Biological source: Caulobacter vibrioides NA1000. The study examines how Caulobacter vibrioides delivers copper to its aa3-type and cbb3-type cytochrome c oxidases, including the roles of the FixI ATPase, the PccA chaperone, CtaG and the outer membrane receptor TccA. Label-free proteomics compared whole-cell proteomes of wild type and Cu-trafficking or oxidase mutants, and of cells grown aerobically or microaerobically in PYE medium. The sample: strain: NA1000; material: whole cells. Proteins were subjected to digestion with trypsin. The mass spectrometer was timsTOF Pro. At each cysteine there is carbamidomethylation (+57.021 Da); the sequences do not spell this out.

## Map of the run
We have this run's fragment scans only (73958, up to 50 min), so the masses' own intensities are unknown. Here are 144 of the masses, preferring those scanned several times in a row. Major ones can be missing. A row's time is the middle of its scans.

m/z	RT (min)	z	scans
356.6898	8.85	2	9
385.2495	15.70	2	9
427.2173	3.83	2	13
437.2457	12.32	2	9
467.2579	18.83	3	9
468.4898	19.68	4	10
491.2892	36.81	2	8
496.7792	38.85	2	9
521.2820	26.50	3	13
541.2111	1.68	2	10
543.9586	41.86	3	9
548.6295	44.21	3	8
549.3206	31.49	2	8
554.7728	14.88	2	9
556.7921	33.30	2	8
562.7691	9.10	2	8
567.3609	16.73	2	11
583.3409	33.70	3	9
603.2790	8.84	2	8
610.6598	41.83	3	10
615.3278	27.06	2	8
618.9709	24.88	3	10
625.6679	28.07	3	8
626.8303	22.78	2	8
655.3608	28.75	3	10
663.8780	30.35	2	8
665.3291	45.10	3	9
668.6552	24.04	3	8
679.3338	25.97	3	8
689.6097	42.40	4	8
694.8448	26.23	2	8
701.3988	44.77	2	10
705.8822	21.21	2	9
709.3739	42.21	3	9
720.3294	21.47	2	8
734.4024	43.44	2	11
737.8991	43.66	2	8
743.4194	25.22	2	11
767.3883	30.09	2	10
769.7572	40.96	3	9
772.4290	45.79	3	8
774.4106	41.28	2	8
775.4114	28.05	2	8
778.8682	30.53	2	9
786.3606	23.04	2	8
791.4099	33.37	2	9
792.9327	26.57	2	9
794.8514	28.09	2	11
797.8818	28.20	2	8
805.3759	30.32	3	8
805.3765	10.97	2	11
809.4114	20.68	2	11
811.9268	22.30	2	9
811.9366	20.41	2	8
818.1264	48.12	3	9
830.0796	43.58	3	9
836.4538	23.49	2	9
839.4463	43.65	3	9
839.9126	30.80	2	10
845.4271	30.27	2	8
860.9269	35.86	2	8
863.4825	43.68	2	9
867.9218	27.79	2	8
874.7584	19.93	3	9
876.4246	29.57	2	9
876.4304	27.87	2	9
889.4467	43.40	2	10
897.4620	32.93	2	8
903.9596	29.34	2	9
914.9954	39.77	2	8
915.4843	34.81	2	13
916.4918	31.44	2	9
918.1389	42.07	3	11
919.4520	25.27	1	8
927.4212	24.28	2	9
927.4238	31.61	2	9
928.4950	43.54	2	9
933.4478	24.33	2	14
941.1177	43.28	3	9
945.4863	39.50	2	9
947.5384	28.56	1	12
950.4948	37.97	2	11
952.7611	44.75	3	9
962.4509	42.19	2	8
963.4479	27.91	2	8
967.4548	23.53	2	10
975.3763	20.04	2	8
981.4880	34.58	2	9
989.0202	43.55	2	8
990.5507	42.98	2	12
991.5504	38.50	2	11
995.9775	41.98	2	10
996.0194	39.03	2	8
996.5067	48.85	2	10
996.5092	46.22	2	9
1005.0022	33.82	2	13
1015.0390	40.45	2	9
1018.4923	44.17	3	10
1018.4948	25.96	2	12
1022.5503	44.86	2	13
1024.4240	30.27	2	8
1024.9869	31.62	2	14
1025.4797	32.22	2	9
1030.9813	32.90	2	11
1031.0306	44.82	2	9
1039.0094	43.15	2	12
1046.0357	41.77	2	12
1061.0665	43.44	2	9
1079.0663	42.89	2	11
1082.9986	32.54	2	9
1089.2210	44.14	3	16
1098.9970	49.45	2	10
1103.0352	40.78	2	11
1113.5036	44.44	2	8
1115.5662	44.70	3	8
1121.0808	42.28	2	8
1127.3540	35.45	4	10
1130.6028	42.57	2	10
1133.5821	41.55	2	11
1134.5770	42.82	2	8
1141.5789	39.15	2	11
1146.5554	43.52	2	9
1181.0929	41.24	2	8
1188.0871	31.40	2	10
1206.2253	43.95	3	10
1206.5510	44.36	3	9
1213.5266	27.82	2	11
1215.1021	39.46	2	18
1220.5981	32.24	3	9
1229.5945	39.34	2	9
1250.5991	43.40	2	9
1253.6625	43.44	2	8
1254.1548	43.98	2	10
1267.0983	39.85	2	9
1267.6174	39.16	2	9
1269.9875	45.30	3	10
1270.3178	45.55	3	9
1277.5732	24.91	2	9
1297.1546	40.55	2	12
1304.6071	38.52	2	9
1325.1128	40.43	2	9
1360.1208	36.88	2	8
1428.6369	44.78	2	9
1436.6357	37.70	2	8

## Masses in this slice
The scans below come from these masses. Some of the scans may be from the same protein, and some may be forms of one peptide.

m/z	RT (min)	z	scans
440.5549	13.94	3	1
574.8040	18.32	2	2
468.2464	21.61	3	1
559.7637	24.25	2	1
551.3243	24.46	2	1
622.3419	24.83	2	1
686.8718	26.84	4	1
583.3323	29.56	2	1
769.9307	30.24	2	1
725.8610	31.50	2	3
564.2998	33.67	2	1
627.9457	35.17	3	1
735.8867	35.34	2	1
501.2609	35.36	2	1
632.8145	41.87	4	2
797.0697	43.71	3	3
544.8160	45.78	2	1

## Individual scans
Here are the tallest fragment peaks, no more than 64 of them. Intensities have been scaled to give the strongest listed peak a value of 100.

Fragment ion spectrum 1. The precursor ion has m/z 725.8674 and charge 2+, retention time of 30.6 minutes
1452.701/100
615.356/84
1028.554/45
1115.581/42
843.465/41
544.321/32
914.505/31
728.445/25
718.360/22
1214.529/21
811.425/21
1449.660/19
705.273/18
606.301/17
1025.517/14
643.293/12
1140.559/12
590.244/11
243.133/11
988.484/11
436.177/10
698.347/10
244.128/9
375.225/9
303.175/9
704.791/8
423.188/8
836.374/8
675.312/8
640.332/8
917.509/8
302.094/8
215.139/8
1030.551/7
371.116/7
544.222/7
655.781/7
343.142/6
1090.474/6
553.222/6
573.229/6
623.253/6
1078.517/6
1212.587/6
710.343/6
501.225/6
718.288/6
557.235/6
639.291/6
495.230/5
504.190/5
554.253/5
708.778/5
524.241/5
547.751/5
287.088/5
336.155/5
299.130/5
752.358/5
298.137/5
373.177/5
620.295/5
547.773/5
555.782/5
Interpretation: TAYSNADIAGLAQR
Probability correct: 99%
Source protein: Uncharacterized protein (CCNA_03005, A0A0H3CC33)
Fragment assignments:
- 303.175: y2
- 336.155: b3
- 423.188: b4
- 544.321: y5
- 615.356: y6
- 705.273: b7-H2O
- 728.445: y7
- 836.374: b8
- 843.465: y8
- 914.505: y9
- 1028.554: y10
- 1115.581: y11

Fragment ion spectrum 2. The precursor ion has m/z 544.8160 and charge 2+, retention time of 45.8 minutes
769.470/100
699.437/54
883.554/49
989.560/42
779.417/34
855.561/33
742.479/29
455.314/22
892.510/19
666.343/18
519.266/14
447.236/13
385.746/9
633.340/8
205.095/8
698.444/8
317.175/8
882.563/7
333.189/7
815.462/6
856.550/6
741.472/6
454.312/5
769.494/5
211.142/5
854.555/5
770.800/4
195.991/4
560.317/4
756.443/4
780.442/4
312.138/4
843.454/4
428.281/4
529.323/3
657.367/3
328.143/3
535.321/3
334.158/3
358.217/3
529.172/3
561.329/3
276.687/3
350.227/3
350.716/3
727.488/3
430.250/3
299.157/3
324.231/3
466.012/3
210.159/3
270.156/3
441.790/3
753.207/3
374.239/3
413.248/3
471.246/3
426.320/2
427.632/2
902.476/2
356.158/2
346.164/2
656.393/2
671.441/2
Interpretation: VPILFWWK
Probability correct: 99%
Source protein: Alkaline phosphatase (CCNA_02545, A0A0H3CCE1)
Fragment assignments:
- 333.189: y2
- 447.236: int. LFW
- 519.266: y3
- 666.343: y4
- 756.443: b6
- 779.417: y5
- 843.454: int. PILFWW
- 892.510: y6
- 989.560: y7

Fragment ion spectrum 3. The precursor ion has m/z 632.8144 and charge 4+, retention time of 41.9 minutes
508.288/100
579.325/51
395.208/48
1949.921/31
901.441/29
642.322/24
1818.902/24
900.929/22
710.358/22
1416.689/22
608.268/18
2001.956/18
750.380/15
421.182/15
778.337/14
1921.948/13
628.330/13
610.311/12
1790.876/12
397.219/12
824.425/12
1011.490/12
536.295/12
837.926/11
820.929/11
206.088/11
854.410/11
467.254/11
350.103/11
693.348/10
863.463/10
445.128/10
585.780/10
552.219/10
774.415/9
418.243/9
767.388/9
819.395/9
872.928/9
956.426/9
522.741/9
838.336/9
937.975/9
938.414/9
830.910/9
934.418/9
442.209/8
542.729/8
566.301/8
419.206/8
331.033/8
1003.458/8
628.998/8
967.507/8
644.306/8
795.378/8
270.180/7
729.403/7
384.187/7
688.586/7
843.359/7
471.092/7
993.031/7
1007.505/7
Interpretation: LVDEHVGLPEGHMLFSGMALGYR
Probability correct: 90%
Source protein: FMN-binding nitroreductase family enzyme (CCNA_00327, A0A0H3C5M4)
Fragment assignments:
- 270.180: int. VGL
- 395.208: y3
- 419.206: y8-NH3++
- 421.182: int. PEGH
- 508.288: y4
- 579.325: y5
- 642.322: b12++
- 693.348: b6
- 710.358: y6
- 750.380: b7
- 767.388: y7
- 837.926: b15++
- 854.410: y8
- 863.463: b8
- 900.929: b17-H2O++
- 1818.902: b17
- 1949.921: b18

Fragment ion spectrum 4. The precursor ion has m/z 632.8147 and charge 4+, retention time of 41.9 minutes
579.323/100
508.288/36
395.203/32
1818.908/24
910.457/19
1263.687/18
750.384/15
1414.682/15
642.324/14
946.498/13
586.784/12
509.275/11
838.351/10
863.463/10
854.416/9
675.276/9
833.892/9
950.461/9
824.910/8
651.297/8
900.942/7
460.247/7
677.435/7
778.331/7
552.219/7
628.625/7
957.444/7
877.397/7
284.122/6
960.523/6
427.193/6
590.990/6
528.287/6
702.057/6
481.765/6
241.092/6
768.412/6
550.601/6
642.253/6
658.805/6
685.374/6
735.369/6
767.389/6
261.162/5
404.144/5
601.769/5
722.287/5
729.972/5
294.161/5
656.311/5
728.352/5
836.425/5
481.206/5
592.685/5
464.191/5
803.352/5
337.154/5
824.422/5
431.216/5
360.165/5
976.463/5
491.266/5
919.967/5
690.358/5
The same precursor as scan 3 and at about the same time. Shared peaks include scan 3's b8, b12++, b17, y3, y4, y5, y7 and y8.
Interpretation: LVDEHVGLPEGHMLFSGMALGYR
Probability correct: 99%
Source protein: FMN-binding nitroreductase family enzyme (CCNA_00327, A0A0H3C5M4)
Fragment assignments:
- 261.162: int. LF
- 284.122: int. PEG
- 395.203: y3
- 481.206: int. VDEH
- 491.266: y4-NH3
- 508.288: y4
- 579.323: y5
- 642.324: b12++
- 750.384: b7
- 767.389: y7
- 854.416: y8
- 863.463: b8
- 900.942: b17-H2O++
- 960.523: b9
- 1414.682: b13
- 1818.908: b17

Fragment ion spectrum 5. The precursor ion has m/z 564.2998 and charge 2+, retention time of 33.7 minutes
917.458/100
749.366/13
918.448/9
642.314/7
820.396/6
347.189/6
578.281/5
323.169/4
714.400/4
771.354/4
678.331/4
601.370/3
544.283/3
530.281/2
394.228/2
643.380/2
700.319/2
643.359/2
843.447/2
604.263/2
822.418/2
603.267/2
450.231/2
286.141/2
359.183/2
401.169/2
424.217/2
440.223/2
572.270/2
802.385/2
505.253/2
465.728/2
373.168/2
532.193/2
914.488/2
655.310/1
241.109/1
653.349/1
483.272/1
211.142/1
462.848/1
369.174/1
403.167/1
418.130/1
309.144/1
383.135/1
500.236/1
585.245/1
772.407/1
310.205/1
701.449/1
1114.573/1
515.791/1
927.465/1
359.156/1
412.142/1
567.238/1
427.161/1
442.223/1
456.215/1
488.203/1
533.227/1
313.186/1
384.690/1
Interpretation: PIPAATTEAEK
Probability correct: 98%
Source protein: Alkaline phosphatase (CCNA_02545, A0A0H3CCE1)
Fragment assignments:
- 211.142: b2
- 347.189: y3
- 450.231: y9-H2O++
- 678.331: y6
- 749.366: y7
- 802.385: y8-H2O
- 820.396: y8
- 917.458: y9

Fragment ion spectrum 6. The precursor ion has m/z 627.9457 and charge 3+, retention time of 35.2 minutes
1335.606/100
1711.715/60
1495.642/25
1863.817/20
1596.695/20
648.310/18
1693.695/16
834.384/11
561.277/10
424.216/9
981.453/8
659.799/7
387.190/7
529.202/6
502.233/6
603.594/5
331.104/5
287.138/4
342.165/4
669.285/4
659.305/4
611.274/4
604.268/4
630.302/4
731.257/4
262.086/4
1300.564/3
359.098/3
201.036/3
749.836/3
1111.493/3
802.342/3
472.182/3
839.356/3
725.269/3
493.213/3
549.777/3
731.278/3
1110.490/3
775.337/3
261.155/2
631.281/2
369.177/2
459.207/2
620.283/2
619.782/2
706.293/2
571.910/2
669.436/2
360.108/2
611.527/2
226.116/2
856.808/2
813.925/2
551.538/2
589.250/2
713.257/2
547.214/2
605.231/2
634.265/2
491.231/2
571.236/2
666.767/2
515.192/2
Interpretation: GLDTCPQEFWSHYNK
Probability correct: 99%
Source protein: FMN-binding nitroreductase family enzyme (CCNA_00327, A0A0H3C5M4)
Fragment assignments:
- 226.116: int. PQ
- 261.155: y2
- 262.086: int. TC
- 369.177: b4-H2O
- 387.190: b4
- 424.216: y3
- 491.231: y7++
- 515.192: int. CPQE
- 529.202: b5-H2O
- 547.214: b5
- 561.277: y4
- 611.274: y9-NH3++
- 619.782: y9++
- 620.283: y9++ isotope
- 630.302: y5-H2O
- 631.281: y5-NH3
- 648.310: y5
- 659.305: y10-H2O++
- 659.799: y10-NH3++
- 775.337: int. PQEFWS
- 802.342: b13-H2O++
- 834.384: y6
- 981.453: y7
- 1110.490: y8
- 1111.493: y8 isotope
- 1335.606: y10
- 1495.642: y11
- 1596.695: y12
- 1693.695: y13-H2O
- 1711.715: y13

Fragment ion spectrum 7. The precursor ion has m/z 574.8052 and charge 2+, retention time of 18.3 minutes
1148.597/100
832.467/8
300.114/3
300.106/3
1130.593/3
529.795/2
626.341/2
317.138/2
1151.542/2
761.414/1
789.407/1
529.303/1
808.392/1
Interpretation: CRPLVYGQR
Probability correct: 90%
Source protein: Alkaline phosphatase (CCNA_02545, A0A0H3CCE1)
Fragment assignments:
- 300.114: b2-NH3
- 317.138: b2
- 626.341: b5
- 761.414: a6
- 789.407: b6
- 832.467: y7
- 1148.597: p

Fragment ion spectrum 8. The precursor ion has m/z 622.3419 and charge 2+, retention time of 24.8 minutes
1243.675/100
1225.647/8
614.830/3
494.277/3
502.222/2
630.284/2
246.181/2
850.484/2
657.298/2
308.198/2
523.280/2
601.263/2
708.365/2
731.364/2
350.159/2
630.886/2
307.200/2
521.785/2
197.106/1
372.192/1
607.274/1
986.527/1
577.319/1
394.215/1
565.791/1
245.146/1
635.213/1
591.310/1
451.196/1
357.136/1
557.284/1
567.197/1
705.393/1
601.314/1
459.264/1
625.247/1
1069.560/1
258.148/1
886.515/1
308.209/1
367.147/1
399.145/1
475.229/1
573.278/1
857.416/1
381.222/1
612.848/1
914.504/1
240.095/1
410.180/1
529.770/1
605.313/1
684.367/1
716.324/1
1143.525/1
Interpretation: RTDEQIAAALR
Probability correct: 90%
Source protein: ABC-2 type transport system permease protein (CCNA_00880, A0A0H3C6Q8)
Fragment assignments:
- 372.192: b6++
- 502.222: b4
- 630.284: b5
- 986.527: y9
- 1069.560: b10
- 1243.675: p

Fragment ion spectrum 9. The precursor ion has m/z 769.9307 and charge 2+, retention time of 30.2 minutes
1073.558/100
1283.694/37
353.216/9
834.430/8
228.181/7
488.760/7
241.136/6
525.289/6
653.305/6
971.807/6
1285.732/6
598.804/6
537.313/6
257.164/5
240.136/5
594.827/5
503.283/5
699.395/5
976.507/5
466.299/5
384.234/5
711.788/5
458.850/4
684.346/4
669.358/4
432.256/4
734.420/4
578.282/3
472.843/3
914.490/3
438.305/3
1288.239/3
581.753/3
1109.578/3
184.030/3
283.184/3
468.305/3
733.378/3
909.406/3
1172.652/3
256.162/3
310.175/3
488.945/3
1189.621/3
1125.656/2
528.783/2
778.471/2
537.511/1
Interpretation: AALPIPAATTEAEKR
Probability correct: 99%
Source protein: Alkaline phosphatase (CCNA_02545, A0A0H3CCE1)
Fragment assignments:
- 256.162: b3
- 353.216: b4
- 432.256: y3
- 438.305: a5
- 466.299: b5
- 488.760: y9++
- 733.378: y6
- 734.420: y14++
- 834.430: y7
- 976.507: y9
- 1073.558: y10
- 1283.694: y12

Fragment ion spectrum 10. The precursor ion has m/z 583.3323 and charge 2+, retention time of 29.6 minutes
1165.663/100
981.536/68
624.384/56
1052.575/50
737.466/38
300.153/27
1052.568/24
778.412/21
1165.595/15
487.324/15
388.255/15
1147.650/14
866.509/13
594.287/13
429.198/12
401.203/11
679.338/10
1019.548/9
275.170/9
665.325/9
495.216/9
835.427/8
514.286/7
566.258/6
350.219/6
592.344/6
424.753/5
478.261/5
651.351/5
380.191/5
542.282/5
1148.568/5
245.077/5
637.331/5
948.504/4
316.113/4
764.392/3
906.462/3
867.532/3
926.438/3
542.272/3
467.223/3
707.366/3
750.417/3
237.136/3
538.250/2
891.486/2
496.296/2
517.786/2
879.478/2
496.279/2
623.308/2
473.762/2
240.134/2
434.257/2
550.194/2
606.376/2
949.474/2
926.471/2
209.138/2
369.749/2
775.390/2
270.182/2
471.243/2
Interpretation: LADELHVIGAK
Probability correct: 99%
Source protein: Xylose isomerase family protein (CCNA_01701, A0A0H3C817)
Fragment assignments:
- 209.138: int. HV-CO
- 237.136: int. HV
- 245.077: int. DE
- 270.182: int. VIG
- 275.170: y3
- 300.153: b3
- 316.113: int. ADE
- 350.219: int. LHV
- 380.191: int. ELH
- 388.255: y4
- 401.203: a4
- 424.753: y8-H2O++
- 429.198: b4
- 487.324: y5
- 495.216: int. DELH
- 514.286: a5
- 517.786: y10-H2O++
- 542.282: b5
- 624.384: y6
- 679.338: b6
- 737.466: y7
- 750.417: a7
- 778.412: b7
- 866.509: y8
- 891.486: b8
- 948.504: b9
- 981.536: y9
- 1019.548: b10
- 1052.575: y10
- 1165.663: p

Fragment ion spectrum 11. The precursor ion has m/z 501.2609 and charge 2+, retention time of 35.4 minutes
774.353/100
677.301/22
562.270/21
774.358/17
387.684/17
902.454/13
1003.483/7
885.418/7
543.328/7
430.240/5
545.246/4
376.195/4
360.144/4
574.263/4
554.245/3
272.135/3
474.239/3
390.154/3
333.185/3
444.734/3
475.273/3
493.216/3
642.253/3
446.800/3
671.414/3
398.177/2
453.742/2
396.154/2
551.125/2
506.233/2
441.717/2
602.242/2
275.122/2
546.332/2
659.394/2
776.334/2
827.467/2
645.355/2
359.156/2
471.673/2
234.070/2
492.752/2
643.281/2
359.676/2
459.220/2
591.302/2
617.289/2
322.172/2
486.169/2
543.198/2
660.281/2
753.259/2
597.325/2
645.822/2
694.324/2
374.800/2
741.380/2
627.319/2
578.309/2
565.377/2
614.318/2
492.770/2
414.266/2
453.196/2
Interpretation: VKPDWSNR
Probability correct: 99%
Source protein: thioredoxin-dependent peroxiredoxin (CCNA_01745, A0A0H3C7B2)
Fragment assignments:
- 272.135: y2-NH3
- 376.195: y3
- 387.684: y6++
- 492.752: p-NH3++
- 545.246: y4-NH3
- 562.270: y4
- 660.281: y5-NH3
- 677.301: y5
- 774.353: y6
- 885.418: y7-NH3
- 902.454: y7

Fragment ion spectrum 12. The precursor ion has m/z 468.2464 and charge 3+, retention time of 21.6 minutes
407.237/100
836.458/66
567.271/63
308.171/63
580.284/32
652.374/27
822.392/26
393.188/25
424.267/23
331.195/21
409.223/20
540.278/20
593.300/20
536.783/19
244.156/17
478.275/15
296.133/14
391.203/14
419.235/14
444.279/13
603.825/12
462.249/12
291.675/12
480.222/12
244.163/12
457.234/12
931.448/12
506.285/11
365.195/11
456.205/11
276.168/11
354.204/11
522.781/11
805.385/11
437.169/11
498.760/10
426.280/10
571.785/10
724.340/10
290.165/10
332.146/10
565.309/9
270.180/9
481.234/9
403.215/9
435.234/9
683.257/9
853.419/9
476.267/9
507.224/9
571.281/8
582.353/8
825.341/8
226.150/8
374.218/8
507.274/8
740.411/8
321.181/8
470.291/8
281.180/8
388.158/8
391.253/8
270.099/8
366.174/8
Interpretation: HGLVCPSAHISPK
Probability correct: 99%
Source protein: Xylose isomerase family protein (CCNA_01701, A0A0H3C817)
Fragment assignments:
- 244.163: y2
- 270.180: int. GLV
- 296.133: int. SAH
- 308.171: b3
- 331.195: y3
- 393.188: int. PSAH
- 407.237: b4
- 435.234: int. HISP
- 444.279: y4
- 480.222: b9++
- 567.271: b5
- 571.281: b11-H2O++
- 571.785: b11-H2O++ isotope
- 580.284: b11++
- 593.300: int. PSAHIS
- 652.374: y6
- 822.392: b8
- 836.458: y8

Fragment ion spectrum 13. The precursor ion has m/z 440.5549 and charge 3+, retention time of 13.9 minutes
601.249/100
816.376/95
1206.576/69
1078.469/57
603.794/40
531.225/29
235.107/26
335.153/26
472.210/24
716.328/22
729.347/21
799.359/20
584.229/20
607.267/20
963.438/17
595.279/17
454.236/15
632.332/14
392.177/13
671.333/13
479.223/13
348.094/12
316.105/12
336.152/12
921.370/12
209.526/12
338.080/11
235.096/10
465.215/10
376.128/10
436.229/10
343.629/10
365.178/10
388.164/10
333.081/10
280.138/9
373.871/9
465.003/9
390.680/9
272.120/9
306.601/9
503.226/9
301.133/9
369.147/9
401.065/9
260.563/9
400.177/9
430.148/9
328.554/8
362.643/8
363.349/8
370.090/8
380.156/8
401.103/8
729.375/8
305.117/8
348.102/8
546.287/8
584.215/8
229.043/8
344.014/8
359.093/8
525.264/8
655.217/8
Interpretation: LKDFSKEHCR
Probability correct: 99%
Source protein: thioredoxin-dependent peroxiredoxin (CCNA_01745, A0A0H3C7B2)
Fragment assignments:
- 235.107: int. FS
- 301.133: y4++
- 335.153: y2
- 365.178: y5++
- 400.177: y6-NH3++
- 472.210: y3
- 531.225: y8-NH3++
- 584.229: y4-NH3
- 595.279: y9-NH3++
- 601.249: y4
- 603.794: y9++
- 729.347: y5
- 799.359: y6-NH3
- 816.376: y6
- 963.438: y7
- 1078.469: y8
- 1206.576: y9

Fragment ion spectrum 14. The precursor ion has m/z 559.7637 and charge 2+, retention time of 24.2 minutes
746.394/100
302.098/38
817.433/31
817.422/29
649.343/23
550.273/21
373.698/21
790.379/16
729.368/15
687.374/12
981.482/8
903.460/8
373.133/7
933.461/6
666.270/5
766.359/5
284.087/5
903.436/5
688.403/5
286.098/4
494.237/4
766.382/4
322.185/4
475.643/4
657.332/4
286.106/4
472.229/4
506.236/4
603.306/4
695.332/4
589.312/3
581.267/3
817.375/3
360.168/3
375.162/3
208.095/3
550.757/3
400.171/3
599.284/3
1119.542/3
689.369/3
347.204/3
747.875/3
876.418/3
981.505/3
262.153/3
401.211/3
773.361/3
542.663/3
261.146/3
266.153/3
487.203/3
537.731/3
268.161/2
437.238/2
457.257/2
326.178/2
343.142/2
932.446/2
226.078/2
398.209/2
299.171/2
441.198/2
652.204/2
Interpretation: DADAPVNNFR
Probability correct: 99%
Source protein: FMN-binding nitroreductase family enzyme (CCNA_00327, A0A0H3C5M4)
Fragment assignments:
- 284.087: b3-H2O
- 302.098: b3
- 322.185: y2
- 373.133: b4
- 373.698: y6++
- 550.273: y4
- 550.757: p-H2O++
- 649.343: y5
- 666.270: b7-NH3
- 729.368: y6-NH3
- 746.394: y6
- 817.433: y7
- 932.446: y8

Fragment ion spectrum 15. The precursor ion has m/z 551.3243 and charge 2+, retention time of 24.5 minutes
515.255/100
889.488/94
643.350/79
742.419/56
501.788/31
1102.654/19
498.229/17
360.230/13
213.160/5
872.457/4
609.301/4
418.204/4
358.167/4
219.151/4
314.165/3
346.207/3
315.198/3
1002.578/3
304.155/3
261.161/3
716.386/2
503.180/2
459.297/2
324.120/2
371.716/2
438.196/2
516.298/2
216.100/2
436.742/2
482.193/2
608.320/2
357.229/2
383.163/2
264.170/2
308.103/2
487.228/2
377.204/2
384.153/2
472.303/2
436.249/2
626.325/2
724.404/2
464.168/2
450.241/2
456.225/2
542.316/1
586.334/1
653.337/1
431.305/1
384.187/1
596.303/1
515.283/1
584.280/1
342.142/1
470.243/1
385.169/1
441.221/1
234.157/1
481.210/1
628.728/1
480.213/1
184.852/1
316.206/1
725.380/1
Interpretation: VLFVKPNER
Probability correct: 99%
Source protein: Type IV secretory pathway, VirB9 channel protein (CCNA_02503, A0A0H3CCA3)
Fragment assignments:
- 213.160: b2
- 261.161: int. LF
- 360.230: b3
- 371.716: y6++
- 418.204: y3
- 436.249: y7-H2O++
- 436.742: y7-NH3++
- 459.297: b4
- 498.229: y4-NH3
- 501.788: y8++
- 515.255: y4
- 542.316: p-H2O++
- 626.325: y5-NH3
- 643.350: y5
- 724.404: y6-H2O
- 742.419: y6
- 872.457: y7-NH3
- 889.488: y7
- 1002.578: y8

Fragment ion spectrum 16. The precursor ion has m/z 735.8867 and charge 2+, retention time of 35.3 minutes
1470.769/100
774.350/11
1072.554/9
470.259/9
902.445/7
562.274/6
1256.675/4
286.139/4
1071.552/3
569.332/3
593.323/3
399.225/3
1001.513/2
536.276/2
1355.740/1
Against scan 11, this peptide measures about 469.25 Da heavier. The peaks in common include scan 11's y4, y6 and y7.
Interpretation: DVALAVKPDWSNR
Probability correct: 99%
Source protein: thioredoxin-dependent peroxiredoxin (CCNA_01745, A0A0H3C7B2)
Fragment assignments:
- 286.139: b3
- 399.225: b4
- 470.259: b5
- 562.274: y4
- 569.332: b6
- 593.323: y10++
- 774.350: y6
- 902.445: y7
- 1001.513: y8
- 1072.554: y9
- 1256.675: y11
- 1355.740: y12
- 1470.769: p

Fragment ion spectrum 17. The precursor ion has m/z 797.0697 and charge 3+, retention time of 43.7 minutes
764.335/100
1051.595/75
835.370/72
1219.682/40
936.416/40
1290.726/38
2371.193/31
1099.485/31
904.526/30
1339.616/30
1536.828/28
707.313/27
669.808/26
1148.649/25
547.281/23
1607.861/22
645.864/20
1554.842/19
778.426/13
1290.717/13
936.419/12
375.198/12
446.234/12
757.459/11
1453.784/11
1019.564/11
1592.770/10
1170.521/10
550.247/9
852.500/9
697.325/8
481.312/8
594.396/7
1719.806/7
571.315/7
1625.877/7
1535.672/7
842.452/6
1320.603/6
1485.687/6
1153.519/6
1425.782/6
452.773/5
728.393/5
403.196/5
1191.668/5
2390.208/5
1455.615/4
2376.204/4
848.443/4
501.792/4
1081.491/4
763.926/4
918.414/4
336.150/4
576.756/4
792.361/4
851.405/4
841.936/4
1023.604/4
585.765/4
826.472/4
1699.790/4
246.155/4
Interpretation: KGPVVLYFFPAAYTAGCTAEAR
Probability correct: 99%
Source protein: thioredoxin-dependent peroxiredoxin (CCNA_01745, A0A0H3C7B2)
Fragment assignments:
- 246.155: y2
- 375.198: y3
- 403.196: int. PAAY
- 446.234: y4
- 452.773: b8++
- 481.312: b5
- 547.281: y5
- 550.247: y10++
- 576.756: y11-H2O++
- 585.765: y11++
- 594.396: b6
- 645.864: b12++
- 669.808: y13++
- 707.313: y6
- 757.459: b7
- 764.335: y7
- 835.370: y8
- 904.526: b8
- 918.414: y9-H2O
- 936.419: y9
- 1023.604: a9
- 1051.595: b9
- 1099.485: y10
- 1148.649: b10
- 1170.521: y11
- 1219.682: b11
- 1290.726: b12
- 1320.603: y13-H2O
- 1425.782: a13
- 1453.784: b13
- 1485.687: y14
- 1536.828: b14-H2O
- 1554.842: b14
- 1607.861: b15-H2O
- 1625.877: b15

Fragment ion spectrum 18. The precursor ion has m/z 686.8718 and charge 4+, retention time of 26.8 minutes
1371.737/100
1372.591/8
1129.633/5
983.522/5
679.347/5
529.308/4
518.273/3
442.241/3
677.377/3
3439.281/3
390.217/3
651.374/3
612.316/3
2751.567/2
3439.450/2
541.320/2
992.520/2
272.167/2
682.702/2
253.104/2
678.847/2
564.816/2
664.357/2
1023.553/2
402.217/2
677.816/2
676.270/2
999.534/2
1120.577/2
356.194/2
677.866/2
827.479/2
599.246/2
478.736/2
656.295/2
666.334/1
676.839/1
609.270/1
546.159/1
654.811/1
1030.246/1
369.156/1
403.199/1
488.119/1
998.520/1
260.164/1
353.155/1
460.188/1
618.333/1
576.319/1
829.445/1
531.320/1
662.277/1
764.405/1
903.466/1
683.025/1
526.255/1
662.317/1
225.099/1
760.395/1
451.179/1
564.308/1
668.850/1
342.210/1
Interpretation: no confident match

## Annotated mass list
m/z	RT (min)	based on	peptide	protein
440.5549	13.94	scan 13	LKDFSKEHCR	thioredoxin-dependent peroxiredoxin (A0A0H3C7B2)
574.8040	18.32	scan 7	CRPLVYGQR	Alkaline phosphatase (A0A0H3CCE1)
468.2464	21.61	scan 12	HGLVCPSAHISPK	Xylose isomerase family protein (A0A0H3C817)
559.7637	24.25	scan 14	DADAPVNNFR	FMN-binding nitroreductase family enzyme (A0A0H3C5M4)
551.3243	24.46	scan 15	VLFVKPNER	Type IV secretory pathway, VirB9 channel protein (A0A0H3CCA3)
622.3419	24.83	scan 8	RTDEQIAAALR	ABC-2 type transport system permease protein (A0A0H3C6Q8)
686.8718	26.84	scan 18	not assigned	-
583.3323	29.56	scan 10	LADELHVIGAK	Xylose isomerase family protein (A0A0H3C817)
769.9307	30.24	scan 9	AALPIPAATTEAEKR	Alkaline phosphatase (A0A0H3CCE1)
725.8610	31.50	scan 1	TAYSNADIAGLAQR	Uncharacterized protein (A0A0H3CC33)
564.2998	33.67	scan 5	PIPAATTEAEK	Alkaline phosphatase (A0A0H3CCE1)
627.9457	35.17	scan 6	GLDTCPQEFWSHYNK	FMN-binding nitroreductase family enzyme (A0A0H3C5M4)
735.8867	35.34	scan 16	DVALAVKPDWSNR	thioredoxin-dependent peroxiredoxin (A0A0H3C7B2)
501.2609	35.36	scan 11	VKPDWSNR	thioredoxin-dependent peroxiredoxin (A0A0H3C7B2)
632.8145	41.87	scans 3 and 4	LVDEHVGLPEGHMLFSGMALGYR	FMN-binding nitroreductase family enzyme (A0A0H3C5M4)
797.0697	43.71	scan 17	KGPVVLYFFPAAYTAGCTAEAR	thioredoxin-dependent peroxiredoxin (A0A0H3C7B2)
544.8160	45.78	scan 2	VPILFWWK	Alkaline phosphatase (A0A0H3CCE1)

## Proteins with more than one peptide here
- Scans 2, 5, 7 and 9: 4 peptides of Alkaline phosphatase (CCNA_02545, A0A0H3CCE1). These scans cover residues 245-259, 505-512 and 548-556 of its 557 residues.
- Scans 3, 4, 6 and 14: 3 peptides of FMN-binding nitroreductase family enzyme (CCNA_00327, A0A0H3C5M4). These scans cover residues 158-205 of its 220 residues.
- Scans 10 and 12: 2 peptides of Xylose isomerase family protein (CCNA_01701, A0A0H3C817). These scans cover residues 106-118 and 130-140 of its 328 residues.
- Scans 11, 13, 16 and 17: 4 peptides of thioredoxin-dependent peroxiredoxin (CCNA_01745, A0A0H3C7B2). These scans cover residues 53-74, 101-110 and 127-139 of its 177 residues.